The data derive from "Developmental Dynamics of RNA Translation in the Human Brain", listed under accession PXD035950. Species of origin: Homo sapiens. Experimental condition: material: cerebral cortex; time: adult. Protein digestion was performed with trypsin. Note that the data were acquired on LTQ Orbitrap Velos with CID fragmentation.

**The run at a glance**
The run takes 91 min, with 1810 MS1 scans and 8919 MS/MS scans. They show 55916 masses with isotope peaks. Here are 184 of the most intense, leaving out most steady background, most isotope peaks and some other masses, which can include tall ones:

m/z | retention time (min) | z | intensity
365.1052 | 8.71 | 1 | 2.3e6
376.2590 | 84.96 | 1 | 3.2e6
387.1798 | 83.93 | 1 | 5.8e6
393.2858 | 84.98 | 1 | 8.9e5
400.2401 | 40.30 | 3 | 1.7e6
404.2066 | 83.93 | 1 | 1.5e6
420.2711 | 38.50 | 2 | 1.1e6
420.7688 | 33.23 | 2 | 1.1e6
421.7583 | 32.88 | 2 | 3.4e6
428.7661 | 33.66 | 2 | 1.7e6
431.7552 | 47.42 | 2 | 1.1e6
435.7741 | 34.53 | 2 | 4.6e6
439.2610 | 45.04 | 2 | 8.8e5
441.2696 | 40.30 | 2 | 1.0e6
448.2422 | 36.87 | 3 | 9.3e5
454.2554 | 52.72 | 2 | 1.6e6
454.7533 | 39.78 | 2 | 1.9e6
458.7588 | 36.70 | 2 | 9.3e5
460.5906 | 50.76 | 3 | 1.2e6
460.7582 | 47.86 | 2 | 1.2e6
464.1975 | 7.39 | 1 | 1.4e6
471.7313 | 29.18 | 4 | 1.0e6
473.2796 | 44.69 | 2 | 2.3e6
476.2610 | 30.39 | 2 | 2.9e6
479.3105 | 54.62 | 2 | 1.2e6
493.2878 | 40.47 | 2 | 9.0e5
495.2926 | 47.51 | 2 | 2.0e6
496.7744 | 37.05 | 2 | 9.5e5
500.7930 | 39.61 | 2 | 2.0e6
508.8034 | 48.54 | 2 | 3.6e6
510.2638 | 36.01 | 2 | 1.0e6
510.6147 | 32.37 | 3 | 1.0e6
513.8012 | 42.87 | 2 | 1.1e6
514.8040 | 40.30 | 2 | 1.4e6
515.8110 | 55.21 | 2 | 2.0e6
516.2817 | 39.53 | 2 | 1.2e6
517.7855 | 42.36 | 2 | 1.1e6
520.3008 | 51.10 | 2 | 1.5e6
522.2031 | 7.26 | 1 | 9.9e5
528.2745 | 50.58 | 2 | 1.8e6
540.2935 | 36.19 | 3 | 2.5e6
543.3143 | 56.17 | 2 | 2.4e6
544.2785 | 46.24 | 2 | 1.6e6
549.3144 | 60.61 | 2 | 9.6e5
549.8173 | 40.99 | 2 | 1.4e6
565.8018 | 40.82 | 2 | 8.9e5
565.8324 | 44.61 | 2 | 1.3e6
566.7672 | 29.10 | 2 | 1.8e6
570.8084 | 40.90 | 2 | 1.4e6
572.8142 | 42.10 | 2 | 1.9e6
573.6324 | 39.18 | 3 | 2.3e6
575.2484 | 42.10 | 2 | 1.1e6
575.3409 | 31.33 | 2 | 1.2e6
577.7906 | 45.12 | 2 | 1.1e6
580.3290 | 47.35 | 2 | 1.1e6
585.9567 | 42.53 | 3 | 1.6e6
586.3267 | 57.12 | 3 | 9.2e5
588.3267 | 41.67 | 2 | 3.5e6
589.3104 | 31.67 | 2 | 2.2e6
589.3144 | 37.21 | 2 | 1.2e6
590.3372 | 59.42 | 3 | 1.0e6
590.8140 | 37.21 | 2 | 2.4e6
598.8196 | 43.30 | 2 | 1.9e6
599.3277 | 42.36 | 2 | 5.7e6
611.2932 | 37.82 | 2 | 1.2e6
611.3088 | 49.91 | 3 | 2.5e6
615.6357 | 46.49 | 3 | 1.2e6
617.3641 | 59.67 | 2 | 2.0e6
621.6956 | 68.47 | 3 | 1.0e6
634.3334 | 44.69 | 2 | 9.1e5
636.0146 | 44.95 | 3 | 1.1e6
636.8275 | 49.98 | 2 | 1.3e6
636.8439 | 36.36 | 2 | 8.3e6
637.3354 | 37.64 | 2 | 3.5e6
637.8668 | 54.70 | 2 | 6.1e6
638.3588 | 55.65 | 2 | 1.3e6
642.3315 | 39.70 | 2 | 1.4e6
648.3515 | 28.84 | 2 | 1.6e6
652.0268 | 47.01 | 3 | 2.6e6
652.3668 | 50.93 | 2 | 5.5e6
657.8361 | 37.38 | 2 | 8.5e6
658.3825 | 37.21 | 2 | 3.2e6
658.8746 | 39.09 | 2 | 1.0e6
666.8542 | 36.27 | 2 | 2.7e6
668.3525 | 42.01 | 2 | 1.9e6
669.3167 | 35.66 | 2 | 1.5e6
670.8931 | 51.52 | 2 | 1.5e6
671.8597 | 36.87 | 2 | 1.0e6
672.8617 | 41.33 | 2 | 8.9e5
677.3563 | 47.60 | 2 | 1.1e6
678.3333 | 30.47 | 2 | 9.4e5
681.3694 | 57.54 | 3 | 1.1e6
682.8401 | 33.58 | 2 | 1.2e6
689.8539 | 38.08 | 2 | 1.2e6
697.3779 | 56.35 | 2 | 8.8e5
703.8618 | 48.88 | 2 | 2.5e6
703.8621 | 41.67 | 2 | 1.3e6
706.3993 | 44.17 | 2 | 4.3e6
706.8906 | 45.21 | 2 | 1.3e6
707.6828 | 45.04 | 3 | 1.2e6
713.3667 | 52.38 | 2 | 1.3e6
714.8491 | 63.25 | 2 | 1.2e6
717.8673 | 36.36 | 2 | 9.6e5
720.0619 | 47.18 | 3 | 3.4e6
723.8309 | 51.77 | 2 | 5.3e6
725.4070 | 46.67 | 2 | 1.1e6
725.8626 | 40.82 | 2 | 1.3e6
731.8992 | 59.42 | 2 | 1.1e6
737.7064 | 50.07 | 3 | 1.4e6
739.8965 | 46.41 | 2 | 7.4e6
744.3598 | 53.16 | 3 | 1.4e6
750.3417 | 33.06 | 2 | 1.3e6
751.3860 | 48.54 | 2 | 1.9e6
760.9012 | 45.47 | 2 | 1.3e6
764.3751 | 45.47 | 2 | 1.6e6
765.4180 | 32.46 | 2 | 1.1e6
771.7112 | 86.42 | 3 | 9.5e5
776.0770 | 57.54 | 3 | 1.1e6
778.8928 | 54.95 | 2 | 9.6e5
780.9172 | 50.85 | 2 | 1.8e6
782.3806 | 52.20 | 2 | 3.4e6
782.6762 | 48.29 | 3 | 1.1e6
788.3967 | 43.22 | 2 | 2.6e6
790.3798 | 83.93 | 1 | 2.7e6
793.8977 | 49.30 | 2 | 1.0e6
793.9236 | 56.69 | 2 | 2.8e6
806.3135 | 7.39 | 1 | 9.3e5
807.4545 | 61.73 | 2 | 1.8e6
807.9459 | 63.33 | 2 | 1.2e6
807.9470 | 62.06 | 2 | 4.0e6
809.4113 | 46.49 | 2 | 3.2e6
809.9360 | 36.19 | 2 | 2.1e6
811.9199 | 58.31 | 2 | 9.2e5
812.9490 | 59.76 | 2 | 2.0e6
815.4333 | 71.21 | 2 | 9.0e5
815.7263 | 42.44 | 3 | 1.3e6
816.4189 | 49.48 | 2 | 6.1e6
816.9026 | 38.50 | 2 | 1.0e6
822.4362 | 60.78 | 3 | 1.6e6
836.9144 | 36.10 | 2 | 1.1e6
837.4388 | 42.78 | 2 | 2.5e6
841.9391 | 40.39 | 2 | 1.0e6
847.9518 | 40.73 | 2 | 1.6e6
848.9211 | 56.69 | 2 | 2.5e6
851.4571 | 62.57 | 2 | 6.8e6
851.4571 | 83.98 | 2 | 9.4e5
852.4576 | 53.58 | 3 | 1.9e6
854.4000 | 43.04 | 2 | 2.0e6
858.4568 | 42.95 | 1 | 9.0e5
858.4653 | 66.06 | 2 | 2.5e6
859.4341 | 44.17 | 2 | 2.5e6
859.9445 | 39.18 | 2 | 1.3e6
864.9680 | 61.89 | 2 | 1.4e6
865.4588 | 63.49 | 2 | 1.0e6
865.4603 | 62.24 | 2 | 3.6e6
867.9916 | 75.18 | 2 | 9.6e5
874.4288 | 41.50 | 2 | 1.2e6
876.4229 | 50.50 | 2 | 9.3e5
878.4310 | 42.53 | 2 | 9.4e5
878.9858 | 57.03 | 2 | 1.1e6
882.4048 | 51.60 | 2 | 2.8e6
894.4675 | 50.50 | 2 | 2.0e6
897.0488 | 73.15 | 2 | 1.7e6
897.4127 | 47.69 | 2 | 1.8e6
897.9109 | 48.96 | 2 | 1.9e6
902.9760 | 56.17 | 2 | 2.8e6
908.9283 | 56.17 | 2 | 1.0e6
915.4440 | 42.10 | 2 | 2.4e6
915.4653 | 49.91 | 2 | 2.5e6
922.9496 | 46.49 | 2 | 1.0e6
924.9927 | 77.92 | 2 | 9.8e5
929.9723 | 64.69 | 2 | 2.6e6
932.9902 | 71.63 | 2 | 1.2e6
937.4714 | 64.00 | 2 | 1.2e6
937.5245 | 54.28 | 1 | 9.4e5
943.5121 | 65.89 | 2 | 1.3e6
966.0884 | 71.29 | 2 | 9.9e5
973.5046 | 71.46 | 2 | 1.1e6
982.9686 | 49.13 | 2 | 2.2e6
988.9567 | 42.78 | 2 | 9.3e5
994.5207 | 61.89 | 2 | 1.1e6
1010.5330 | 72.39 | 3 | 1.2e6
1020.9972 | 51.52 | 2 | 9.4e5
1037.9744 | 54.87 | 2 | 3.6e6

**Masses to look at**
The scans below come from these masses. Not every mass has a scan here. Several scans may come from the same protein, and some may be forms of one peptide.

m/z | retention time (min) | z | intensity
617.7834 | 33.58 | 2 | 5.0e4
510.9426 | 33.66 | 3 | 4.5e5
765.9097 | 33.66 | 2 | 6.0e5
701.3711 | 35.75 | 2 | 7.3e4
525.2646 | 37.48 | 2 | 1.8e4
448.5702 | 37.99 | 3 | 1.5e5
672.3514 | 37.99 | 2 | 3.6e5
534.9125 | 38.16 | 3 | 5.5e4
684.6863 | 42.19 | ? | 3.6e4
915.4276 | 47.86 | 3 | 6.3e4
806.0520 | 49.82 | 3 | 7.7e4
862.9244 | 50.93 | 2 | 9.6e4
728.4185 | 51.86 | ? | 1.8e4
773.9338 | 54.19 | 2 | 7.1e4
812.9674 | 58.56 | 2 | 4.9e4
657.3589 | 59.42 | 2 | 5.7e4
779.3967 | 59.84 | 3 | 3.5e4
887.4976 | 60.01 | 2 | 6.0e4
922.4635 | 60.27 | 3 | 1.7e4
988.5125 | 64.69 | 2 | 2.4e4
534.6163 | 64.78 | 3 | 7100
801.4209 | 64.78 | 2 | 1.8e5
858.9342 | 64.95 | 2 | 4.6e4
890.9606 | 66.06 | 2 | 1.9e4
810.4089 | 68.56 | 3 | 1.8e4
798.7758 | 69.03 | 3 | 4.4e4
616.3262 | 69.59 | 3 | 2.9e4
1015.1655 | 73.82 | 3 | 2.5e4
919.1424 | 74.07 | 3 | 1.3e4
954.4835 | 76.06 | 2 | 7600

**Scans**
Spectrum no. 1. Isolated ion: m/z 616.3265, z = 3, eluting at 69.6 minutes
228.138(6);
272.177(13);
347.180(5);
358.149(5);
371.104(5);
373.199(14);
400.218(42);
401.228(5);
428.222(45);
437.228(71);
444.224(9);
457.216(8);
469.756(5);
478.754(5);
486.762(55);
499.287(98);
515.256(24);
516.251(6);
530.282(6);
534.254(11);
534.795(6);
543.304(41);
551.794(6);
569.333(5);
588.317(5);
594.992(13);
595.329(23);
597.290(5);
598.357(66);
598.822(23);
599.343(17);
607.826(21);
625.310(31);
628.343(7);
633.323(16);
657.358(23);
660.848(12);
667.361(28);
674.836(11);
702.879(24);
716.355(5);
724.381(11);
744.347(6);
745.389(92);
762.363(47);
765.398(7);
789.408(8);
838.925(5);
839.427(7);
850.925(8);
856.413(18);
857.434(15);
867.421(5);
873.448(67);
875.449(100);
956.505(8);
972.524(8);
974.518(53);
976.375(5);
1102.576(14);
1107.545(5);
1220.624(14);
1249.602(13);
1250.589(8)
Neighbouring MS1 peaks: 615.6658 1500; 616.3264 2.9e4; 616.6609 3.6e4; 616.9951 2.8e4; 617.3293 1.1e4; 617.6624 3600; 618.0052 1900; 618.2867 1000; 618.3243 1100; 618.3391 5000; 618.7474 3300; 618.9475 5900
Peak assignments: b8 at 875.449, y5 at 499.287, y7 at 745.389, y8^2 at 437.228, y8 at 873.448, y6 at 598.357, y9^2 at 486.762, b9 at 974.518, b7 at 762.363, y8-H2O^2 at 428.222, y4 at 400.218, y10^2 at 543.304, y12^2 at 657.358, precursor-CH4SO^3 iso1 at 595.329, y11-H2O^2 at 598.822, y11^2 at 607.826, b6 at 633.323, b8-H2O at 857.434, y7^2 at 373.199, b10 at 1102.576, precursor-CH4SO^3 at 594.992, b11 at 1249.602, b5 at 534.254, b9-H2O at 956.505, y9 at 972.524, y14^2 at 765.398, y15^2 iso1 at 839.427, y10-NH3^2 at 534.795, y15^2 at 838.925
Matches:
- LGFSEVELVQM(+15.99)VVD(-18.01)GVK	85%
- something else	15%
Source protein: Creatine kinase B-type (CKB, P12277)

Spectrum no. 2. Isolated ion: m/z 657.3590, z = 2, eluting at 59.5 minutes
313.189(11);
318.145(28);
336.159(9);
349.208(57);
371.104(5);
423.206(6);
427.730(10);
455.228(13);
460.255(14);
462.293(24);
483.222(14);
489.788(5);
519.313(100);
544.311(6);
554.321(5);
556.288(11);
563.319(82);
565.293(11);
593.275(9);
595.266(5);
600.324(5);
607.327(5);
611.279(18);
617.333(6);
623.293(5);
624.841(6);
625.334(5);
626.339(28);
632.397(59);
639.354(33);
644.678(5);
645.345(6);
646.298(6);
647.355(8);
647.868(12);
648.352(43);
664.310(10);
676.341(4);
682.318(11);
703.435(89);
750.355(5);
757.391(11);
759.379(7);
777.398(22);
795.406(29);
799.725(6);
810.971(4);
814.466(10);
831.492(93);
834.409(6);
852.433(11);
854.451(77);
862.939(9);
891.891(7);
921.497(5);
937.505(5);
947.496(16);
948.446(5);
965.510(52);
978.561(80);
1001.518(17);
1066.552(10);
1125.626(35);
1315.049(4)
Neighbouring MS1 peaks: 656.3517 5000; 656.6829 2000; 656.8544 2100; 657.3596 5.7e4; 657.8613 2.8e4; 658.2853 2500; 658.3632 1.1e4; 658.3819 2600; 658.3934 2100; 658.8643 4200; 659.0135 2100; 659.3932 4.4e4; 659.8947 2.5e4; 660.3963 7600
Peak assignments: y5 at 519.313, y8 at 831.492, y7 at 703.435, y10^2 at 563.319, y9 at 978.561, y6 at 632.397, y3 at 349.208, b9 at 965.510, precursor-H2O^2 at 648.352, y10 at 1125.626, b7 at 795.406, b3-H2O at 318.145, y4 at 462.293, b7-H2O at 777.398, b5 at 611.279, b9-H2O at 947.496, FQAL internal at 460.255, b4 at 483.222, a4 at 455.228, QAL internal at 313.189, b6 at 682.318, b8 at 852.433, y8-NH3 at 814.466, b6-H2O at 664.310, b10 at 1066.552, b5-H2O at 593.275, b3 at 336.159, FFQ internal at 423.206, b8-H2O at 834.409, y9^2 at 489.788, y10-H2O^2 at 554.321
Matches:
- TSFFQALGITTK	99%
Source protein: Large ribosomal subunit protein uL10 (RPLP0, P05388) (or a close relative)

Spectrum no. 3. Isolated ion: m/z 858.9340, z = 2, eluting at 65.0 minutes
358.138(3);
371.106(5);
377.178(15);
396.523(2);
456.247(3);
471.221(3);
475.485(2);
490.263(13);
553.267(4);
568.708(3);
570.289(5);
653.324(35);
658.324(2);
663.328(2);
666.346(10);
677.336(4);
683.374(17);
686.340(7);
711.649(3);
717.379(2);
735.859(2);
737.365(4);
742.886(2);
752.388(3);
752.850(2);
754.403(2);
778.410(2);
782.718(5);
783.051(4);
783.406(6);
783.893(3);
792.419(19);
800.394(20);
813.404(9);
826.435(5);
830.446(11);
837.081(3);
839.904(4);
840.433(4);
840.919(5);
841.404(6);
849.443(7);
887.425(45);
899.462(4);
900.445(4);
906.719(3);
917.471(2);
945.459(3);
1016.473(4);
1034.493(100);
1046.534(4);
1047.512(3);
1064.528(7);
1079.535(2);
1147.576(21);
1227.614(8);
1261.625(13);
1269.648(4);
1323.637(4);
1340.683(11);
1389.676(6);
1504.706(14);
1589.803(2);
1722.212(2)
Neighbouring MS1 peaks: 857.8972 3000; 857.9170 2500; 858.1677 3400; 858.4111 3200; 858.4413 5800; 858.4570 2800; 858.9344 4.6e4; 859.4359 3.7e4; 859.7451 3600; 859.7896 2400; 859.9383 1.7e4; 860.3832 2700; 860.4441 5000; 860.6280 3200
Peak assignments: y8 at 1034.493, y7 at 887.425, y5 at 653.324, y9 at 1147.576, y6 at 800.394, b13^2 at 792.419, b6 at 683.374, y3 at 377.178, y12 at 1504.706, y10 at 1261.625, y4 at 490.263, b11 at 1340.683, b7 at 830.446, b6-NH3 at 666.346, b7-NH3 at 813.404, b10 at 1227.614, b9 at 1064.528, y11-H2O^2 at 686.340, b13-H2O^2 at 783.406, y11 at 1389.676, b5 at 570.289, y8-H2O at 1016.473, b8-H2O at 899.462, b8-NH3 at 900.445, b9-H2O at 1046.534, b5-NH3 at 553.267, DQN internal at 358.138, b9-NH3 at 1047.512, b4 at 456.247, DQNI internal at 471.221, b13-NH3^2 at 783.893, y12^2 at 752.850, b8 at 917.471
Matches:
- LVDQNIFSFYLSRD	99%
Source protein: Cathepsin D (CTSD, P07339)

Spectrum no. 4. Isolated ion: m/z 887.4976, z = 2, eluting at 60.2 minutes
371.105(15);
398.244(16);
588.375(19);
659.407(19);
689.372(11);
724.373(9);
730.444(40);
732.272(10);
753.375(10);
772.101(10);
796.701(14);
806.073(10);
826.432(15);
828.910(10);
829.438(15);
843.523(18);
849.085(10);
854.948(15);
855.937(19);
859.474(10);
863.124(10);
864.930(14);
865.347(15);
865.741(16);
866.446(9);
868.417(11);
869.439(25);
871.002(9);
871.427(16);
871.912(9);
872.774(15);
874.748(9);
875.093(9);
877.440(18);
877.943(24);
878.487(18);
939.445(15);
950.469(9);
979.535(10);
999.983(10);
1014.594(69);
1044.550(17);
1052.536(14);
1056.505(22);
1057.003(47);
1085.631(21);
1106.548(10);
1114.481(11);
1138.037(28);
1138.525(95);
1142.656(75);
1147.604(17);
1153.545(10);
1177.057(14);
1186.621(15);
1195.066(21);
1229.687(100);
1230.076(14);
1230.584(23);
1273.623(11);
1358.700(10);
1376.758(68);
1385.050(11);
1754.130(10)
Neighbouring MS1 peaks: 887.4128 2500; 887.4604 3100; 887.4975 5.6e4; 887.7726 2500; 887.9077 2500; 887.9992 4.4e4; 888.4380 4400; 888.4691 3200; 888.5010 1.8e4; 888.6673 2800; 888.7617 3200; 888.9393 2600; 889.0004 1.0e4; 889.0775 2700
Peak assignments: y14 at 1229.687, y13 at 1142.656, y11 at 1014.594, y15 at 1376.758, y8 at 730.444, y12 at 1085.631, y6 at 588.375, y7 at 659.407, y9 at 843.523, precursor-H2O^2 at 878.487, b12 at 1044.550, b5 at 398.244, b14 at 1186.621, b8 at 689.372, b16 at 1358.700
Matches:
- LGGAVFSGAGNIAAATGLVK	99%
Source protein: Beta-synuclein (SNCB, Q16143)

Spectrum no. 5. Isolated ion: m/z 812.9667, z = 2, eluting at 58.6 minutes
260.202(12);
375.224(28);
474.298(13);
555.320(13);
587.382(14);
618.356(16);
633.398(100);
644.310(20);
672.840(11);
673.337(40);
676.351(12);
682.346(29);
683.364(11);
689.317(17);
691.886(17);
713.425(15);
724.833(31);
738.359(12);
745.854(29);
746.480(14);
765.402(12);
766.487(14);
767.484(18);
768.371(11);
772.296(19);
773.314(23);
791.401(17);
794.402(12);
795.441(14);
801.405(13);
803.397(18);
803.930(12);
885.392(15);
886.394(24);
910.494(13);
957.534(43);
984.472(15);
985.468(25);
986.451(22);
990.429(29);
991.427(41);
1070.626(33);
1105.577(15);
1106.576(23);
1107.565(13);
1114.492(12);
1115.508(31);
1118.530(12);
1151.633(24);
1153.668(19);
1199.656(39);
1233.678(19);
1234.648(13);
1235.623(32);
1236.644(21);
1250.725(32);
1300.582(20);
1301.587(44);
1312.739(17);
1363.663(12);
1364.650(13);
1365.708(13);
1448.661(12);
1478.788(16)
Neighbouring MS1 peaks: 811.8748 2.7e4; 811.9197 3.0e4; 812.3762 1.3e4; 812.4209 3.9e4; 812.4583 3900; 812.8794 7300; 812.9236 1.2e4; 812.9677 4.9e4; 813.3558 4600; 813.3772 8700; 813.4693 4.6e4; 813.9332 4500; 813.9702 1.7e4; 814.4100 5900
Peak assignments: y8 at 957.534, y10 at 1199.656, y9 at 1070.626, b11 at 1250.725, y3 at 375.224, b10 at 1151.633, b11-NH3 at 1233.678, y11 at 1312.739, y12^2 at 713.425, y5 at 587.382, y4 at 474.298, b8 at 910.494, b5 at 555.320, y2 at 260.202, b7-NH3 at 765.402
Matches:
- AQILELNQQLVDLK	99%
Source protein: Microtubule-associated protein RP/EB family member 3 (MAPRE3, Q9UPY8)

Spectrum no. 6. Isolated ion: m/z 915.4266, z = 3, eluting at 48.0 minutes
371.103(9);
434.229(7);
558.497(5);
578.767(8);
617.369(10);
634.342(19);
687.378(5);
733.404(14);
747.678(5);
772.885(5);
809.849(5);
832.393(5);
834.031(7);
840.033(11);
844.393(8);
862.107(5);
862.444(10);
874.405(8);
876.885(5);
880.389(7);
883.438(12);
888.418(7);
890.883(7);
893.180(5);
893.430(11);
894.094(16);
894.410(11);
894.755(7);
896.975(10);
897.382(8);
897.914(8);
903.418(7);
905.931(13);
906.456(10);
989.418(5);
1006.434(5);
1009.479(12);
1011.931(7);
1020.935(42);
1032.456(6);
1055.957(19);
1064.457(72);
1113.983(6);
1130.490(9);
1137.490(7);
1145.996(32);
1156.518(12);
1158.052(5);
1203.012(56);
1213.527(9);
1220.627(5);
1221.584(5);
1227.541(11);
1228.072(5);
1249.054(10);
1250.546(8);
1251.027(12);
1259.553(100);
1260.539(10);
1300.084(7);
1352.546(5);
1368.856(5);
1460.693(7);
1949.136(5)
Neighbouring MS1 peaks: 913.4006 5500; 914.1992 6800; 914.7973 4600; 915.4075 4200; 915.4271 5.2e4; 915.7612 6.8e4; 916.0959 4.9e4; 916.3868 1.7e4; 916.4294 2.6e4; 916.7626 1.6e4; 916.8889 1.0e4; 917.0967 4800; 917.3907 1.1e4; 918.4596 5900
Peak assignments: y21^2 at 1259.553, y18^2 at 1064.457, y20^2 at 1203.012, y17^2 at 1020.935, y19^2 at 1145.996, y6 at 634.342, b17^2 at 1055.957, precursor-CH4SO^3 at 894.094, y7 at 733.404, y21-NH3^2 at 1251.027, y9 at 1009.479, y10 at 1156.518, y21^3 at 840.033, b21^2 at 1249.054, b5 at 617.369, y8 at 862.444, b20^2 at 1213.527, y10^2 at 578.767, y21-H2O^2 at 1250.546, y19-NH3^2 at 1137.490, y4 at 434.229, y17-H2O^2 at 1011.931, y18-CH4SO^2 at 1032.456, y19-CH4SO^2 at 1113.983, b6-NH3 at 687.378, b16^2 at 1006.434
Matches:
- LILNYSPRDEEEEM(+15.99)M(+15.99)EVSLDATK	99%
Source protein: Tenascin-R (TNR, Q92752)

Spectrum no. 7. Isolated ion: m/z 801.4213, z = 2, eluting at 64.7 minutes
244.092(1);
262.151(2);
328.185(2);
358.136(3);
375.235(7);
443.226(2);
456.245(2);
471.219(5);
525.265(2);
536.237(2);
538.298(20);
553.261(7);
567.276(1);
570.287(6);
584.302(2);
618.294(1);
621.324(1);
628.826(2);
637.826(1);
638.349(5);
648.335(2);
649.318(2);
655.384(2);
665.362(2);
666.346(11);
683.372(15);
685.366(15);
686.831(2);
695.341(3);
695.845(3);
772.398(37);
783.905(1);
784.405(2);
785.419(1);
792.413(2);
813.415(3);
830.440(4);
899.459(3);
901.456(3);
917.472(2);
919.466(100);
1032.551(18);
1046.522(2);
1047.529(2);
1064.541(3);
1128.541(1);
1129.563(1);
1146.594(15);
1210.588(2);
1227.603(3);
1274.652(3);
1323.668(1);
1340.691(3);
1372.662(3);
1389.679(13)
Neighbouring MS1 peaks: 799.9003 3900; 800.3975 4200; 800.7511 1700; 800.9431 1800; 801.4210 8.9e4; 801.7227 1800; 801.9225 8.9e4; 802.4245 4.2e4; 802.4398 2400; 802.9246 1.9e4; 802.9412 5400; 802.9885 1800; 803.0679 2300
Relative to scan 3, the neutral mass is about 115.03 Da lighter. The peaks in common include scan 3's b4, b5, b6, b7, b8, b9, b10 and b11. Shifted by that mass: scan 3's y3 to 262.151 (y2 here), y4 to 375.235 (y3 here), y5 to 538.298 (y4 here), y6 to 685.366 (y5 here), y7 to 772.398 (y6 here).
Peak assignments: y7 at 919.466, y6 at 772.398, y4 at 538.298, y8 at 1032.551, y5 at 685.366, y9 at 1146.594, b6 at 683.372, y11 at 1389.679, b6-NH3 at 666.346, b5-NH3 at 553.261, y3 at 375.235, b5 at 570.287, DQNI internal at 471.219, b7 at 830.440, b7-NH3 at 813.415, y7-H2O at 901.456, y11-NH3 at 1372.662, b10 at 1227.603, y10 at 1274.652, y11^2 iso1 at 695.845, b9 at 1064.541, DQN internal at 358.136, b11 at 1340.691, y11^2 at 695.341, b8-H2O at 899.459, y2 at 262.151, b6-H2O at 665.362, b8 at 917.472, y11-NH3^2 at 686.831, b9-H2O iso1 at 1047.529, y10-H2O^2 at 628.826, precursor-H2O^2 at 792.413, b4 at 456.245, b9-H2O at 1046.522, b10-NH3 at 1210.588, b3 at 328.185, y9-NH3 at 1129.563, DQ internal at 244.092, y10^2 at 637.826, b11-NH3 at 1323.668
Matches:
- LVDQNIFSFYLSR	99%
Source protein: Cathepsin D (CTSD, P07339)

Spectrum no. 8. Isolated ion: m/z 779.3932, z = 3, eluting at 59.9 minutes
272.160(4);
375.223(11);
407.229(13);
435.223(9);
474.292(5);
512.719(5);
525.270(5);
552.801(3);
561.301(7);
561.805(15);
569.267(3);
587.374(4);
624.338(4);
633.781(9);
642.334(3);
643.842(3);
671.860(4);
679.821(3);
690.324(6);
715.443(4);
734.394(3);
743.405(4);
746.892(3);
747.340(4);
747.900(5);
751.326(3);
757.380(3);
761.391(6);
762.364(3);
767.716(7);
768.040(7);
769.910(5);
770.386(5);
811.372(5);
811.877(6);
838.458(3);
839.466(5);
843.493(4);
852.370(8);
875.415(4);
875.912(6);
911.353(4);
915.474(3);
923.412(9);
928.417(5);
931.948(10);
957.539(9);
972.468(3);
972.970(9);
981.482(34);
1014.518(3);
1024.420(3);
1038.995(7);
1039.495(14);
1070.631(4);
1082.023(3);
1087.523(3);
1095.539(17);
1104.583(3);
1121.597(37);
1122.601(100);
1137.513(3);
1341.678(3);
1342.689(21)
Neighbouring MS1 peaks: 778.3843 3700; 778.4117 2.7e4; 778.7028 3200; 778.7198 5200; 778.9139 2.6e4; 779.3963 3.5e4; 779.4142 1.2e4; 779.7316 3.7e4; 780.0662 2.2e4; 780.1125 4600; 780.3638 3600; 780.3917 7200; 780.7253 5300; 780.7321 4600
Against scan 5, this peptide measures about 711.24 Da heavier. Recurring here: that scan's y3, y4, y5, y8 and y9.
Peak assignments: b18^2 at 981.482, b20^2 at 1095.539, b19^2 iso1 at 1039.495, y3 at 375.223, b17^2 at 931.948, y8 at 957.539, b12^2 at 633.781, b18-NH3^2 at 972.970, b19^2 at 1038.995, b16^2 iso1 at 875.912, b15^2 iso1 at 811.877, b13^2 at 690.324, y4 at 474.292, b15^2 at 811.372, b10^2 at 512.719, y9 at 1070.631, y6 at 715.443, b9 at 911.353, y7 at 843.493, b14^2 at 747.340, b16^2 at 875.415, y5 at 587.374, b10 at 1024.420, b18-H2O^2 at 972.468, b11 at 1137.513, b11^2 at 569.267
Matches:
- N(+0.98)GGHETDAQILELNQQLVDLK	80%
- NGGHETDAQ(+0.98)ILELNQQLVDLK	20%
Localization is not certain.
Source protein: Microtubule-associated protein RP/EB family member 3 (MAPRE3, Q9UPY8)

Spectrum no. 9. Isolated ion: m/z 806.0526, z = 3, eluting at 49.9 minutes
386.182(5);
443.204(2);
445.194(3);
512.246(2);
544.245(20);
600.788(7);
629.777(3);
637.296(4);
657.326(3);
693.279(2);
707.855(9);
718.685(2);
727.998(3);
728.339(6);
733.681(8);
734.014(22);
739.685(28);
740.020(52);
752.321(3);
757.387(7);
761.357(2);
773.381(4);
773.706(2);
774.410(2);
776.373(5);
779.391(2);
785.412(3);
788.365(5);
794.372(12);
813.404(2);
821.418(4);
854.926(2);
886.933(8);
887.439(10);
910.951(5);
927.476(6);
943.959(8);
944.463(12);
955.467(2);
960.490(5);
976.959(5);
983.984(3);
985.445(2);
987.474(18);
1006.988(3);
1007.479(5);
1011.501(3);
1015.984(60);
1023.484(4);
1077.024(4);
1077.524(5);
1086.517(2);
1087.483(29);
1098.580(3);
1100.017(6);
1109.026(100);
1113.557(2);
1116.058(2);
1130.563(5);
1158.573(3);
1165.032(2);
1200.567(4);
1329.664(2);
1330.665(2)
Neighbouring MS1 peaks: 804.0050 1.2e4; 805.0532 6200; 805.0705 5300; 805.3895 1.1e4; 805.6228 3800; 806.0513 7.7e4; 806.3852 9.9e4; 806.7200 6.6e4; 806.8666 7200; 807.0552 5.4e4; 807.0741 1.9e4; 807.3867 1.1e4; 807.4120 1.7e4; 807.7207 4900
Peak assignments: y19^2 at 1109.026, y18^2 at 1015.984, y19^3 iso1 at 740.020, y9 at 1087.483, y19^3 at 739.685, y9^2 at 544.245, y17^2 at 987.474, y16^2 iso1 at 944.463, y15^2 iso1 at 887.439, y12^2 at 707.855, y15^2 at 886.933, y16^2 at 943.959, y13^2 at 757.387, y10^2 at 600.788, y19-H2O^2 at 1100.017, y19-CH4SO^2 iso1 at 1077.524, y18-NH3^2 at 1007.479, b3 at 386.182, y5 at 637.296, y14^2 at 821.418, y10 at 1200.567, y9-CH4SO at 1023.484, y19-CH4SO^2 at 1077.024, y18-H2O^2 at 1006.988, y6 at 752.321, y18-CH4SO^2 at 983.984, y7^2 at 445.194, y11^2 at 657.326, y9-CH4SO^2 at 512.246, b12 iso1 at 1330.665, b12 at 1329.664, b4 at 443.204
Matches:
- AQWGSNMQVTLIPTHDSEVM(+15.99)R	99%
Source protein: Microtubule-associated protein 1B (MAP1B, P46821)

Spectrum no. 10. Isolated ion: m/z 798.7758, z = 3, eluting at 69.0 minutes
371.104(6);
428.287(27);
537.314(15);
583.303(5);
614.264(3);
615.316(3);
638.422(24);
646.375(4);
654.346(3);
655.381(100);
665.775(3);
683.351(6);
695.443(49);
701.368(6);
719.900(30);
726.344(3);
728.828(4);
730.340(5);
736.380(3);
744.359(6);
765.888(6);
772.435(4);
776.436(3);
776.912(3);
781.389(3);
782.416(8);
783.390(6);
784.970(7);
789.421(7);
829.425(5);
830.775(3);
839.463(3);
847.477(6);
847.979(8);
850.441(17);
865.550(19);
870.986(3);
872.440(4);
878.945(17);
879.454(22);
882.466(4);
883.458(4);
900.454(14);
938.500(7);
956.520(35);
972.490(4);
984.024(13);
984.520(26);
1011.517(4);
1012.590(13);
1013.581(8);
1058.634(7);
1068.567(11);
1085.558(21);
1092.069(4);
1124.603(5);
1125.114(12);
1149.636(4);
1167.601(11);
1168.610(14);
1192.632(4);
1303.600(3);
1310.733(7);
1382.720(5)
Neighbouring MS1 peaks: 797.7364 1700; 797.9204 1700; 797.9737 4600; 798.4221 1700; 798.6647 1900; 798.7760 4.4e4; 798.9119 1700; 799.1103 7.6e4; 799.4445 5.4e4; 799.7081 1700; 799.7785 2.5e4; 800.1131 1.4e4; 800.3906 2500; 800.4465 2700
Peak assignments: y13^2 at 655.381, y7 at 695.443, b9 at 956.520, y14^2 at 719.900, y4 at 428.287, y6 at 638.422, b10 at 1085.558, y9 at 865.550, y10 at 1012.590, y17^2 iso1 at 847.979, b7-H2O at 782.416, b9-H2O at 938.500, y17^2 at 847.477, b6 at 701.368, b6-H2O at 683.351, b13 at 1382.720, y13-H2O^2 at 646.375, PSIM(+15.99)GI internal at 615.316
Matches:
- IVSWSQVGVEPSIM(+15.99)GIGPIPAIK	90%
Source protein: Acetyl-CoA acetyltransferase, cytosolic (ACAT2, Q9BWD1)

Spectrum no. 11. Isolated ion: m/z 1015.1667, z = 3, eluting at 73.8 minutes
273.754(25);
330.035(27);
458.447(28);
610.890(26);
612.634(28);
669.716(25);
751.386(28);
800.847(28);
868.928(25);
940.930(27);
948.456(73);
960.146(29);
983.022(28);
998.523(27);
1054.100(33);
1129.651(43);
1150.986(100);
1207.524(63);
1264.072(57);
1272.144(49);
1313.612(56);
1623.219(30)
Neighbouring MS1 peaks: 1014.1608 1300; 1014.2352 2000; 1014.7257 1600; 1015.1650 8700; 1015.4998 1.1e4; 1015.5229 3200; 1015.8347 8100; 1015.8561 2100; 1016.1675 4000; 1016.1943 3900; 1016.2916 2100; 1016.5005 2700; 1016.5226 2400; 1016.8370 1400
Peak assignments: b20^2 at 1150.986, b9 at 948.456, b21^2 at 1207.524, b22^2 at 1264.072, b23^2 at 1313.612, y10 at 1129.651
Matches:
- (-17.03)-QFAPIHAEAPEFMEM(+15.99)SVEQEILVTGIK	30%
- (-17.03)-QFAPIHAEAPEFM(+15.99)EMSVEQEILVTGIK	30%
- something else	40%
Localization is not certain.
Source protein: ATP synthase F(1) complex subunit beta, mitochondrial (ATP5F1B, P06576), if the peptide is right

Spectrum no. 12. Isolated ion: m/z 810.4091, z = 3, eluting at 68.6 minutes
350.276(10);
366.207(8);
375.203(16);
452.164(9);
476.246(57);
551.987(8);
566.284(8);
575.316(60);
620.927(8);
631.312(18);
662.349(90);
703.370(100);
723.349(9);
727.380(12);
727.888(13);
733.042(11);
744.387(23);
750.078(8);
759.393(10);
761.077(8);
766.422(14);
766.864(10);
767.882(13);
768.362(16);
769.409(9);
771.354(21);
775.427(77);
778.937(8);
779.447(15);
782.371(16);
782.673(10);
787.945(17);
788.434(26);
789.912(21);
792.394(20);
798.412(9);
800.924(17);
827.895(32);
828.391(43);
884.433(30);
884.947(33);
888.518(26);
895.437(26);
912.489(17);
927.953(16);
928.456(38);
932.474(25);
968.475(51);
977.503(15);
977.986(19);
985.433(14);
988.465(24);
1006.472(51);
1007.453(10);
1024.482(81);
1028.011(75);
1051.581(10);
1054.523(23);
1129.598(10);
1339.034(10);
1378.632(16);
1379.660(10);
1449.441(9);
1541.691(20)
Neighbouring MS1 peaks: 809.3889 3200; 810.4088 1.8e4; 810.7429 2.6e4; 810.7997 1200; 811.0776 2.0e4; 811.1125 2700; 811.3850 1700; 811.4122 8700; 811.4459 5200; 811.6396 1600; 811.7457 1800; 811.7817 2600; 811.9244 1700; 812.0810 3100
Peak assignments: y13^2 at 703.370, y6 at 662.349, b9 at 1024.482, y7 at 775.427, y5 at 575.316, y4 at 476.246, b9-H2O at 1006.472, b8 at 895.437, y8 at 888.518, y17^2 at 932.474, b14 at 1541.691, PGAEYI internal at 631.312, b13 at 1378.632, b7 at 782.371, y3 at 375.203, y14^2 at 767.882, y9 at 1051.581, y14-NH3^2 at 759.393, b5 at 566.284
Matches:
- TSYTLTDLEPGAEYIISVTAER	99%
Source protein: Tenascin-R (TNR, Q92752)

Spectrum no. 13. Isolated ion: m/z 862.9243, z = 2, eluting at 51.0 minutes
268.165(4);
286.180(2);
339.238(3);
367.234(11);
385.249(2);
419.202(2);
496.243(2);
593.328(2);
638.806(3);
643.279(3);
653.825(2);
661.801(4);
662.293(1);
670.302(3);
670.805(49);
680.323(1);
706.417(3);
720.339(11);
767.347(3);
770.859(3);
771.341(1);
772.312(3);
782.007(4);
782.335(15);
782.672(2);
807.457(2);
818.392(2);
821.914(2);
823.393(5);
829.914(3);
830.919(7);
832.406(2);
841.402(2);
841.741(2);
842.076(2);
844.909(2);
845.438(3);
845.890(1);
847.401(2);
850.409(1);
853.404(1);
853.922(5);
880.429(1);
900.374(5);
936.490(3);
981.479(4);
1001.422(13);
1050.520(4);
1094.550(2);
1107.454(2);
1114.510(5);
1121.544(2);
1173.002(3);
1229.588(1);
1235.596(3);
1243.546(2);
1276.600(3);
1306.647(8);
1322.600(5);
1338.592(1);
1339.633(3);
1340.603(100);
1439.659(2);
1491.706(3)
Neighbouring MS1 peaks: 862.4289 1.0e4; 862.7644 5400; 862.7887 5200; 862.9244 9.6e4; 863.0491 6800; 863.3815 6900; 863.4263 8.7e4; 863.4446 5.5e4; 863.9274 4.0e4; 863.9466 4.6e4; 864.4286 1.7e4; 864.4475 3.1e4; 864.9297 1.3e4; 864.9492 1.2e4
Peak assignments: y11 at 1306.647, precursor-CH4SO^2 at 830.919, precursor-H2O^2 at 853.922, y8 at 981.479, b12 at 1339.633, y6 at 767.347, y11^2 at 653.825, y9 at 1094.550, b4 at 419.202, y5 at 680.323, y7 at 880.429
Matches:
- LTGM(+15.99)PDLTLSFM(+15.99)NPR	90%
Source protein: AP-3 complex subunit mu-2 (AP3M2, P53677)

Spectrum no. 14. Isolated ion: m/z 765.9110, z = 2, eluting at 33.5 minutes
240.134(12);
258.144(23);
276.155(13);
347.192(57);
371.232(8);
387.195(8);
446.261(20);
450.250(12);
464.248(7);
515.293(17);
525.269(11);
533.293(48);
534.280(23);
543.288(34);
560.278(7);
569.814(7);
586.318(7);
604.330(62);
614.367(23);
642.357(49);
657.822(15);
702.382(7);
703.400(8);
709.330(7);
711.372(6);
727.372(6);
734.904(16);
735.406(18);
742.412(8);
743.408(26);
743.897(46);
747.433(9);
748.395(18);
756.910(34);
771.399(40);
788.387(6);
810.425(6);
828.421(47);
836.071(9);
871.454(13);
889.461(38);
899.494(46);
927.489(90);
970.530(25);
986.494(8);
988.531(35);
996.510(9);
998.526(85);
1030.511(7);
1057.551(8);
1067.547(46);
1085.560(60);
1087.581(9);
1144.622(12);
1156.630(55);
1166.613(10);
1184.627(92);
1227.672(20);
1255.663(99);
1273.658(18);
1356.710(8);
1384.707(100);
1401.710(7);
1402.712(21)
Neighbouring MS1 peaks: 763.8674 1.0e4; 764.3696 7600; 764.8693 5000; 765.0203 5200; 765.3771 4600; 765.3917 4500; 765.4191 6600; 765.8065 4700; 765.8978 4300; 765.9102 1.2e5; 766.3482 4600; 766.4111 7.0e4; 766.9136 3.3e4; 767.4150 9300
Peak assignments: b14 at 1384.707, b13 at 1255.663, b12 at 1184.627, b9 at 927.489, b10 at 998.526, y6 at 604.330, b11 at 1085.560, y3 at 347.192, a12 at 1156.630, b6 at 642.357, y5 at 533.293, b8 at 828.421, b11-H2O at 1067.547, a9 at 899.494, b7 at 771.399, y9 at 889.461, y10 at 988.531, b5 at 543.288, precursor-H2O^2 at 756.910, a7 at 743.408, a10 at 970.530, y2-H2O at 258.144, b11-H2O^2 at 534.280, y4 at 446.261, a13 at 1227.672, y13 at 1273.658, a5 at 515.293, y2 at 276.155, y9-H2O at 871.454, y12 at 1144.622, b12-H2O at 1166.613, y7 at 703.400, y8-H2O at 742.412, a14 at 1356.710, b3 at 387.195, b9^2 at 464.248, y6-H2O at 586.318
Matches:
- TREGVVQ(+0.98)GVASVAEK	99%
Source protein: Beta-synuclein (SNCB, Q16143)

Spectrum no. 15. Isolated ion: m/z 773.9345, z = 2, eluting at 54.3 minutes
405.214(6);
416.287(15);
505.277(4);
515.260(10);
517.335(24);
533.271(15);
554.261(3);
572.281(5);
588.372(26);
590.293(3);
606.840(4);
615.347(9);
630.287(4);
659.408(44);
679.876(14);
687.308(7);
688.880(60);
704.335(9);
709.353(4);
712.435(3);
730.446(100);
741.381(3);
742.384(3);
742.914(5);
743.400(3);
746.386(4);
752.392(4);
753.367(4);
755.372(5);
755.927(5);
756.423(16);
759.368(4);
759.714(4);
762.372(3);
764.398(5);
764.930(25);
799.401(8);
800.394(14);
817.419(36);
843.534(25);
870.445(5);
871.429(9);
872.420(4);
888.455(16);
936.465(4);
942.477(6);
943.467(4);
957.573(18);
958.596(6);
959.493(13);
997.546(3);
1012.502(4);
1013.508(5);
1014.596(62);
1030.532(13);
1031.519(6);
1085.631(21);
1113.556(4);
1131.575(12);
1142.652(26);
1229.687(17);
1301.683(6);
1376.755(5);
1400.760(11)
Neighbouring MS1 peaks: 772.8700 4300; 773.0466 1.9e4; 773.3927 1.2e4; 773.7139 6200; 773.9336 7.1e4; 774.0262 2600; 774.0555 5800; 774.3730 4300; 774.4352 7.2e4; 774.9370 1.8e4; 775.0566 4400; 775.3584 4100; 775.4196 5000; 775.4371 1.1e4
Relative to scan 4, this peptide measures about 227.13 Da lighter. Recurring here: that scan's y7, y8, y9, y11, y12, y13, y14 and y15. Shifted by that mass: scan 4's b12 to 817.419 (b9 here), b14 to 959.493 (b11 here), b16 to 1131.575 (b13 here).
Peak assignments: y8 at 730.446, y11 at 1014.596, y15^2 at 688.880, y7 at 659.408, b9 at 817.419, y6 at 588.372, y13 at 1142.652, y9 at 843.534, precursor-H2O^2 at 764.930, y5 at 517.335, y12 at 1085.631, y10 at 957.573, y14 at 1229.687, b10 at 888.455, b6 at 533.271, y4 at 416.287, b9-NH3 at 800.394, y15-H2O^2 at 679.876, b11 at 959.493, b12 at 1030.532, b13 at 1131.575, b16 at 1400.760, b6-H2O at 515.260, y14^2 at 615.347, b8 at 704.335, b10-NH3 at 871.429, b9-H2O at 799.401, b8-NH3 at 687.308, b11-NH3 at 942.477, b15 at 1301.683, b4 at 405.214, b12-NH3 at 1013.508, b10-H2O at 870.445, y15 at 1376.755, b7-H2O at 572.281, y14-NH3^2 at 606.840, a6 at 505.277, y8-H2O at 712.435, b7 at 590.293
Matches:
- AVFSGAGNIAAATGLVK	99%
Source protein: Beta-synuclein (SNCB, Q16143)

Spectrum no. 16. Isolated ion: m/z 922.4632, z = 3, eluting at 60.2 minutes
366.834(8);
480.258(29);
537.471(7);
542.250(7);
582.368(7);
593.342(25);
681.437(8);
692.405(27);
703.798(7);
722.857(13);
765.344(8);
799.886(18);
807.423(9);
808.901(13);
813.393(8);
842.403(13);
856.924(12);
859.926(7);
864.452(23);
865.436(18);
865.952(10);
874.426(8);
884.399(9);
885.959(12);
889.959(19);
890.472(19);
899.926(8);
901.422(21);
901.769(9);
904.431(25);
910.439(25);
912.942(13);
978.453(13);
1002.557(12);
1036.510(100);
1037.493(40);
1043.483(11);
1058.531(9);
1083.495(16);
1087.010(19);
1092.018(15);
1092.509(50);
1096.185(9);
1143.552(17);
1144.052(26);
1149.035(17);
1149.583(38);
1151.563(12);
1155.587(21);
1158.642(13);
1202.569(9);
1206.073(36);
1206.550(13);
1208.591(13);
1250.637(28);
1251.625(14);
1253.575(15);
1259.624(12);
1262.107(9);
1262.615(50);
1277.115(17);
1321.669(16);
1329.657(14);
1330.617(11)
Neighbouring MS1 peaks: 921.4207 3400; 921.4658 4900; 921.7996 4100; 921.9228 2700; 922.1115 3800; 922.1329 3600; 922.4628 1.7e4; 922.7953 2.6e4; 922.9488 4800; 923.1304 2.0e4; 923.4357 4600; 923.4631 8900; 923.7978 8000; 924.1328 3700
Peak assignments: y10 at 1036.510, y23^2 at 1262.615, y20^2 at 1092.509, b19^2 at 1037.493, y11 at 1149.583, y22^2 at 1206.073, y4 at 480.258, y12 at 1250.637, y6 at 692.405, b21^2 iso1 at 1144.052, y5 at 593.342, y8 at 864.452, b20^2 at 1087.010, b15^2 at 865.436, b14-H2O^2 at 799.886, y21^2 at 1149.035, b21^2 at 1143.552, y20-H2O^2 at 1083.495, y13 at 1321.669, b11 at 1329.657, y18^2 at 978.453, b22-NH3^2 at 1208.591, b12^2 at 722.857, b14^2 at 808.901, b15-NH3^2 at 856.924, y7 at 807.423, b6 at 681.437, b5 at 582.368
Matches:
- LQLNIVEM(+15.99)KDEN(+0.98)ATLDGGDVLFTGR	98%
Source protein: N(G),N(G)-dimethylarginine dimethylaminohydrolase 1 (DDAH1, O94760)

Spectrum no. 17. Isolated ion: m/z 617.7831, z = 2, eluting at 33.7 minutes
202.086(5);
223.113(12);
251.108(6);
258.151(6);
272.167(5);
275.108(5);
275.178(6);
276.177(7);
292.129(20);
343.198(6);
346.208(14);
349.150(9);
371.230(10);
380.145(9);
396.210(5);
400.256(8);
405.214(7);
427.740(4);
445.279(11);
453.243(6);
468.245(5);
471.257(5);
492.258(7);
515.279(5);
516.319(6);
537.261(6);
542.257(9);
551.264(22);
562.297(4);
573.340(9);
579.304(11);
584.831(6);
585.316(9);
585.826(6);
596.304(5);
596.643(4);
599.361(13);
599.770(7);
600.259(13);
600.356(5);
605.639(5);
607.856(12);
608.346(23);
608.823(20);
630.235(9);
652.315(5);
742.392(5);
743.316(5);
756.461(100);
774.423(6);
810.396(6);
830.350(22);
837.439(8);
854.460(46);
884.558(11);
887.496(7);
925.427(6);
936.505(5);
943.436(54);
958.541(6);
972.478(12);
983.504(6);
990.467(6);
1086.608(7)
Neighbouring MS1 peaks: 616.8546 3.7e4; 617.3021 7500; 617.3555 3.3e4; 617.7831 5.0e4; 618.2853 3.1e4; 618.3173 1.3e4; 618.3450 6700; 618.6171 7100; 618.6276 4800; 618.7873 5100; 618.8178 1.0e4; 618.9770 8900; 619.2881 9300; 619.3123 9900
Peak assignments: y8 at 943.436, y7 at 830.350, b9^2 at 551.264, b2 at 292.129, b8 at 972.478, b9-H2O^2 at 542.257, y5 at 630.235, b3 at 405.214, y8-H2O at 925.427, b6 at 742.392, y6 at 743.316
Matches:
- YQLSIHETED	99%
Source protein: Sodium/potassium-transporting ATPase subunit alpha-3 (ATP1A3, P13637)

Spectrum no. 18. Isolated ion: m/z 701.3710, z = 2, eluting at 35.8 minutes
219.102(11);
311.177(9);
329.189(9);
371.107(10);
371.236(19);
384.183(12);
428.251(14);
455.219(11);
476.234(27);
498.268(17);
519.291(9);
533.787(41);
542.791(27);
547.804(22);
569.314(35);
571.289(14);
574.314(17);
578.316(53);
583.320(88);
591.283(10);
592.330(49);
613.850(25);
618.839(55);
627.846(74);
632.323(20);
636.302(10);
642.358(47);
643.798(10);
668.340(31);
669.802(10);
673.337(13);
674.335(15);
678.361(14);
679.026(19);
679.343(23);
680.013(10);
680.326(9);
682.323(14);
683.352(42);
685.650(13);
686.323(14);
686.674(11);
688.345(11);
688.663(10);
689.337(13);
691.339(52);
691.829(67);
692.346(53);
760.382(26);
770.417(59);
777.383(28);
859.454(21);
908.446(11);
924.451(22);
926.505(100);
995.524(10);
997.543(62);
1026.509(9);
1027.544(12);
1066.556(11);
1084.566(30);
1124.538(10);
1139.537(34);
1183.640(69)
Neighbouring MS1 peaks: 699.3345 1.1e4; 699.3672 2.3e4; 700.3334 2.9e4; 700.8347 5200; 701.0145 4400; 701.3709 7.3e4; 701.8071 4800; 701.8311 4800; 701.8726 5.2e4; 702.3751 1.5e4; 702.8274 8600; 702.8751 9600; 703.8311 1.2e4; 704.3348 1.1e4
Relative to scan 14, the neutral mass is about 129.08 Da lighter. Shared peaks include scan 14's b6. Moved by the same mass: scan 14's y9 to 760.382 (y8 here), y10 to 859.454 (y9 here).
Peak assignments: b9 at 926.505, b12-H2O^2 at 583.320, b13^2 at 627.846, b12 at 1183.640, b10 at 997.543, b7 at 770.417, b13-H2O^2 at 618.839, b12^2 at 592.330, b6 at 642.358, b11-H2O^2 at 533.787, b11 at 1084.566, y5 at 476.234, b11^2 at 542.791, y8 at 760.382, y9 at 859.454, y7 at 632.323, b11-H2O at 1066.556
Matches:
- TREGVVQGVASVAE	99%
Source protein: Beta-synuclein (SNCB, Q16143)

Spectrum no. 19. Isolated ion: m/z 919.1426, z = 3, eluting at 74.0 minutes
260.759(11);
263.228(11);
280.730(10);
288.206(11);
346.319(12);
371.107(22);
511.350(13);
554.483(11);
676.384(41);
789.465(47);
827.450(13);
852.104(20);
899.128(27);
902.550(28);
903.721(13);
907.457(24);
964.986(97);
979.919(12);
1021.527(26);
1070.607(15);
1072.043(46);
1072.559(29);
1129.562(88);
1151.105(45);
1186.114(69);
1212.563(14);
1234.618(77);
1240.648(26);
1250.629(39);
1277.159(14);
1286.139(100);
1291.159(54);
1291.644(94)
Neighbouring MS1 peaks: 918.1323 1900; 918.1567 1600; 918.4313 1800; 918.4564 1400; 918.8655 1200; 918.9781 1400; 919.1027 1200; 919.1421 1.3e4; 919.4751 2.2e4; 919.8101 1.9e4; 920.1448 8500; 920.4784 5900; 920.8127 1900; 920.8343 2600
Peak assignments: y22^2 at 1286.139, y16^2 at 964.986, y19^2 at 1129.562, b22^2 at 1234.618, y20^2 at 1186.114, b23^2 at 1291.159, y6 at 789.465, y18^2 at 1072.043, y5 at 676.384, y21^2 at 1250.629, y7 at 902.550, y17^2 at 1021.527, y22-H2O^2 at 1277.159, b8 at 827.450, y2 at 288.206
Matches:
- AIAELDTLSEESYKDSTLIM(+15.99)QLLR	99%
Source protein: 14-3-3 protein zeta/delta (YWHAZ, P63104) (or a close relative)

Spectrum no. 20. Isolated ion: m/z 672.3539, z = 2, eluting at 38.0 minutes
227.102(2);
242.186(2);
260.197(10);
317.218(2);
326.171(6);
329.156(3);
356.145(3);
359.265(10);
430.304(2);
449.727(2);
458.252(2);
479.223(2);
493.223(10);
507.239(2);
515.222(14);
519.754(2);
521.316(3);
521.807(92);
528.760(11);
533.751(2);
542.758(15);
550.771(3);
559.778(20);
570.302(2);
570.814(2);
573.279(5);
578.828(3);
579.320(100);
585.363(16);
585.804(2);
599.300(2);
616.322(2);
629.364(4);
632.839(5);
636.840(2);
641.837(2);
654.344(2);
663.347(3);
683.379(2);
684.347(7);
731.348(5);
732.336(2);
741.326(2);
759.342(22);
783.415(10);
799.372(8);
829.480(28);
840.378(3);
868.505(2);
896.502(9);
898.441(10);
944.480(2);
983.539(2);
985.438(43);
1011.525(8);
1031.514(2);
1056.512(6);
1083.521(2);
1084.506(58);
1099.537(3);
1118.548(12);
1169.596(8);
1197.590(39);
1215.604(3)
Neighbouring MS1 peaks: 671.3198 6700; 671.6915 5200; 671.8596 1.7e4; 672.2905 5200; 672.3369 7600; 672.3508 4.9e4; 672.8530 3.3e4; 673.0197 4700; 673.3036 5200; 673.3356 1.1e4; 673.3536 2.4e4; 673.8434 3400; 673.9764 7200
Peak assignments: y10^2 at 579.320, y9^2 at 521.807, b10 at 1084.506, b9 at 985.438, b11 at 1197.590, y7 at 829.480, b7 at 759.342, y5 at 585.363, b10^2 at 542.758, b5 at 515.222, y2 at 260.197, b9^2 at 493.223, y3 at 359.265, a11 at 1169.596, a10 at 1056.512, PQ(+0.98)V internal at 326.171, a7 at 731.348, precursor-H2O^2 at 663.347, DGR internal at 329.156, b10-H2O^2 at 533.751, PQ(+0.98) internal at 227.102, y11^2 at 636.840, GRPF internal at 458.252, b11^2 at 599.300, y2-H2O at 242.186, b7-H2O at 741.326, PFPQ(+0.98)VI internal at 683.379
Matches:
- ADDGRPFPQ(+0.98)VIK	98%
Source protein: Fructose-bisphosphate aldolase A (ALDOA, P04075)

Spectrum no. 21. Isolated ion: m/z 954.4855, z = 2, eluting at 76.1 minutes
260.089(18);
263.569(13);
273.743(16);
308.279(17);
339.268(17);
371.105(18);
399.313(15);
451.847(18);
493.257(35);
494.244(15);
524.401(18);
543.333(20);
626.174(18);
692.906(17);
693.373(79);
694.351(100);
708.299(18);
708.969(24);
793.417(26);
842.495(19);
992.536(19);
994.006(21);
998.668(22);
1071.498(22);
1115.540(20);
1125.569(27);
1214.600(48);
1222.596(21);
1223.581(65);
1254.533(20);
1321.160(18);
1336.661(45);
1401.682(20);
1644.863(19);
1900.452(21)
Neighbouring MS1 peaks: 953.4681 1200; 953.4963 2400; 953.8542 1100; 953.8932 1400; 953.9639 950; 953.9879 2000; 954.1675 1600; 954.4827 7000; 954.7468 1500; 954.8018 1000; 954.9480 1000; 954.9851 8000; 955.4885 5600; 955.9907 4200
Peak assignments: y6 at 694.351, y11 at 1223.581, b11 at 1214.600, y12 at 1336.661, y7 at 793.417, b10 at 1115.540, y4 at 494.244
Matches:
- ETDLLLDDSLVSIFGN(+0.98)R	35%
- something else	65%
Source protein: Peroxiredoxin-5, mitochondrial (PRDX5, P30044), if the peptide is right

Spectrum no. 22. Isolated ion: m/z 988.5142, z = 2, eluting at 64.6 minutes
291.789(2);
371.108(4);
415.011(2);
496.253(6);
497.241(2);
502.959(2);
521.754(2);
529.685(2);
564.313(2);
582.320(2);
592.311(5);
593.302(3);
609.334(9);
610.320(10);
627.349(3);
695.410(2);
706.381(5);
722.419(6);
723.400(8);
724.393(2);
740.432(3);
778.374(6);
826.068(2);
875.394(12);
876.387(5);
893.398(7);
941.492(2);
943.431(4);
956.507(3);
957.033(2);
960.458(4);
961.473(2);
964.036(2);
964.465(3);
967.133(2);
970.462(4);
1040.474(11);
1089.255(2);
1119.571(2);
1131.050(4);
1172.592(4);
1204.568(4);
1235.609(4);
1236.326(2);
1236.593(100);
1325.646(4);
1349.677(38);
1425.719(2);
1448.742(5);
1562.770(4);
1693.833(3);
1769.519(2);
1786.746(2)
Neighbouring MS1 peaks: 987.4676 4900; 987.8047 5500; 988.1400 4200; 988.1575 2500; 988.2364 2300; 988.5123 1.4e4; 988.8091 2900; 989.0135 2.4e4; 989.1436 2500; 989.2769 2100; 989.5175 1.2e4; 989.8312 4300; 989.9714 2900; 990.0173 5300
Peak assignments: y10 at 1236.593, y11 at 1349.677, y7-H2O at 875.394, y8 at 1040.474, b6-NH3 at 610.320, b6-H2O at 609.334, b7-NH3 at 723.400, y7 at 893.398, y6 at 778.374, b7-H2O at 722.419, y12 at 1448.742, y7-NH3 at 876.387, y13 at 1562.770, y10-CH4SO at 1172.592, precursor-CH4SO^2 at 956.507, b7 at 740.432, b6 at 627.349
Matches:
- ISVNNVLPVFDNLM(+15.99)Q(+0.98)QK	30%
- ISVNNVLPVFDNLM(+15.99)QQ(+0.98)K	30%
- ISVNNVLPVFDN(+0.98)LM(+15.99)QQK	25%
Localization is not certain.
Source protein: Cathepsin D (CTSD, P07339)

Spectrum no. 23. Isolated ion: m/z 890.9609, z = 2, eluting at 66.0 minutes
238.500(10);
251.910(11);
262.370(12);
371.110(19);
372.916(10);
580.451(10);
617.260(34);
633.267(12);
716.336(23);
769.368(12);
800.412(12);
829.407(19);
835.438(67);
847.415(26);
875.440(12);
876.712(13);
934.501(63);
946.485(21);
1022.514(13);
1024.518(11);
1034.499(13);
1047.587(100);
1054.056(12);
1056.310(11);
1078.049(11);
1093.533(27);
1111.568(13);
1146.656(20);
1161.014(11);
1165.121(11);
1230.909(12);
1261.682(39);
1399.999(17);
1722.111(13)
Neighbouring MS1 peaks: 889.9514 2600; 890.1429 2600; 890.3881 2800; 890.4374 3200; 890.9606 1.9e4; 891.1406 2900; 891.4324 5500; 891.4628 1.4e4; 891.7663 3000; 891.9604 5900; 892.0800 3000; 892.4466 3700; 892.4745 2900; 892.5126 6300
Peak assignments: y10 at 1047.587, y8 at 835.438, y9 at 934.501, y12 at 1261.682, b6-H2O at 617.260, b8 at 847.415, b9 at 946.485, y11 at 1146.656, b8-H2O at 829.407
Matches:
- EYGGLN(+0.98)VLVNN(+0.98)AAVAFK	55%
- EYGGLN(+0.98)VLVN(+0.98)NAAVAFK	35%
Localization is not certain.
Source protein: Carbonyl reductase [NADPH] 3 (CBR3, O75828)

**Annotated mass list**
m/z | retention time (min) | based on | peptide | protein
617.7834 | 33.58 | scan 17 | YQLSIHETED | ATP1A3
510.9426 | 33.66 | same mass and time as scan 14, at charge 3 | TREGVVQ(+0.98)GVASVAEK | SNCB
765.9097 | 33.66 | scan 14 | TREGVVQ(+0.98)GVASVAEK | SNCB
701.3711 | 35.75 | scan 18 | TREGVVQGVASVAE | SNCB
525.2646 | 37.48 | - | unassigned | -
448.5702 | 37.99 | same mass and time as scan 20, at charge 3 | ADDGRPFPQ(+0.98)VIK | ALDOA
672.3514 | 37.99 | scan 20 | ADDGRPFPQ(+0.98)VIK | ALDOA
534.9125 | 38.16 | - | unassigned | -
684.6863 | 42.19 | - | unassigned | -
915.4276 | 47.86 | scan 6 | LILNYSPRDEEEEM(+15.99)M(+15.99)EVSLDATK | TNR
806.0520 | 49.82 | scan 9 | AQWGSNMQVTLIPTHDSEVM(+15.99)R | MAP1B
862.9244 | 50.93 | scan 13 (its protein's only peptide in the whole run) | LTGM(+15.99)PDLTLSFM(+15.99)NPR | AP3M2 (rests on one peptide)
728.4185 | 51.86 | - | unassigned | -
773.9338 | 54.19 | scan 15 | AVFSGAGNIAAATGLVK | SNCB
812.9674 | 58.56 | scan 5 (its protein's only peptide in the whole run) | AQILELNQQLVDLK | MAPRE3 (rests on one peptide)
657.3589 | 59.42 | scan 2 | TSFFQALGITTK | RPLP0 (or a close relative)
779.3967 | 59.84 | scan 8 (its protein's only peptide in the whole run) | N(+0.98)GGHETDAQILELNQQLVDLK (site uncertain) | MAPRE3 (rests on one peptide)
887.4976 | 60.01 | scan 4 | LGGAVFSGAGNIAAATGLVK | SNCB
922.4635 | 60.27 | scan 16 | LQLNIVEM(+15.99)KDEN(+0.98)ATLDGGDVLFTGR | DDAH1
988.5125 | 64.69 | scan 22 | ISVNNVLPVFDNLM(+15.99)Q(+0.98)QK (site uncertain) | CTSD
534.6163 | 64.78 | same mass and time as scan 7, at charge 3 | LVDQNIFSFYLSR | CTSD
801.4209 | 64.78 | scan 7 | LVDQNIFSFYLSR | CTSD
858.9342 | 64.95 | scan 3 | LVDQNIFSFYLSRD | CTSD
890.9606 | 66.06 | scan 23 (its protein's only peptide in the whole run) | EYGGLN(+0.98)VLVNN(+0.98)AAVAFK (site uncertain) | CBR3 (rests on one peptide)
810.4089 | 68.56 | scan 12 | TSYTLTDLEPGAEYIISVTAER | TNR
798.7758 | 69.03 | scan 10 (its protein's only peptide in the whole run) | IVSWSQVGVEPSIM(+15.99)GIGPIPAIK | ACAT2 (rests on one peptide)
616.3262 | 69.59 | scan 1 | LGFSEVELVQM(+15.99)VVD(-18.01)GVK | CKB
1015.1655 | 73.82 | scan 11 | (-17.03)-QFAPIHAEAPEFMEM(+15.99)SVEQEILVTGIK (only a guess) | ATP5F1B, if the peptide is right
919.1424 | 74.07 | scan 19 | AIAELDTLSEESYKDSTLIM(+15.99)QLLR | YWHAZ (or a close relative)
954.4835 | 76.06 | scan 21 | ETDLLLDDSLVSIFGN(+0.98)R (only a guess) | PRDX5, if the peptide is right

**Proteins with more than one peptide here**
- Scans 3, 7 and 22: 3 peptides of Cathepsin D (CTSD, P07339). These scans cover residues 206-236 of its 412 residues.
- Scans 4, 14, 15 and 18: 4 peptides of Beta-synuclein (SNCB, Q16143). These scans cover residues 44-58 and 66-85 of its 134 residues.
- Scans 5 and 8: 2 peptides of Microtubule-associated protein RP/EB family member 3 (MAPRE3, Q9UPY8). These scans cover residues 193-213 of its 281 residues.
- Scans 6 and 12: 2 peptides of Tenascin-R (TNR, Q92752). These scans cover residues 737-758 and 804-826 of its 1358 residues.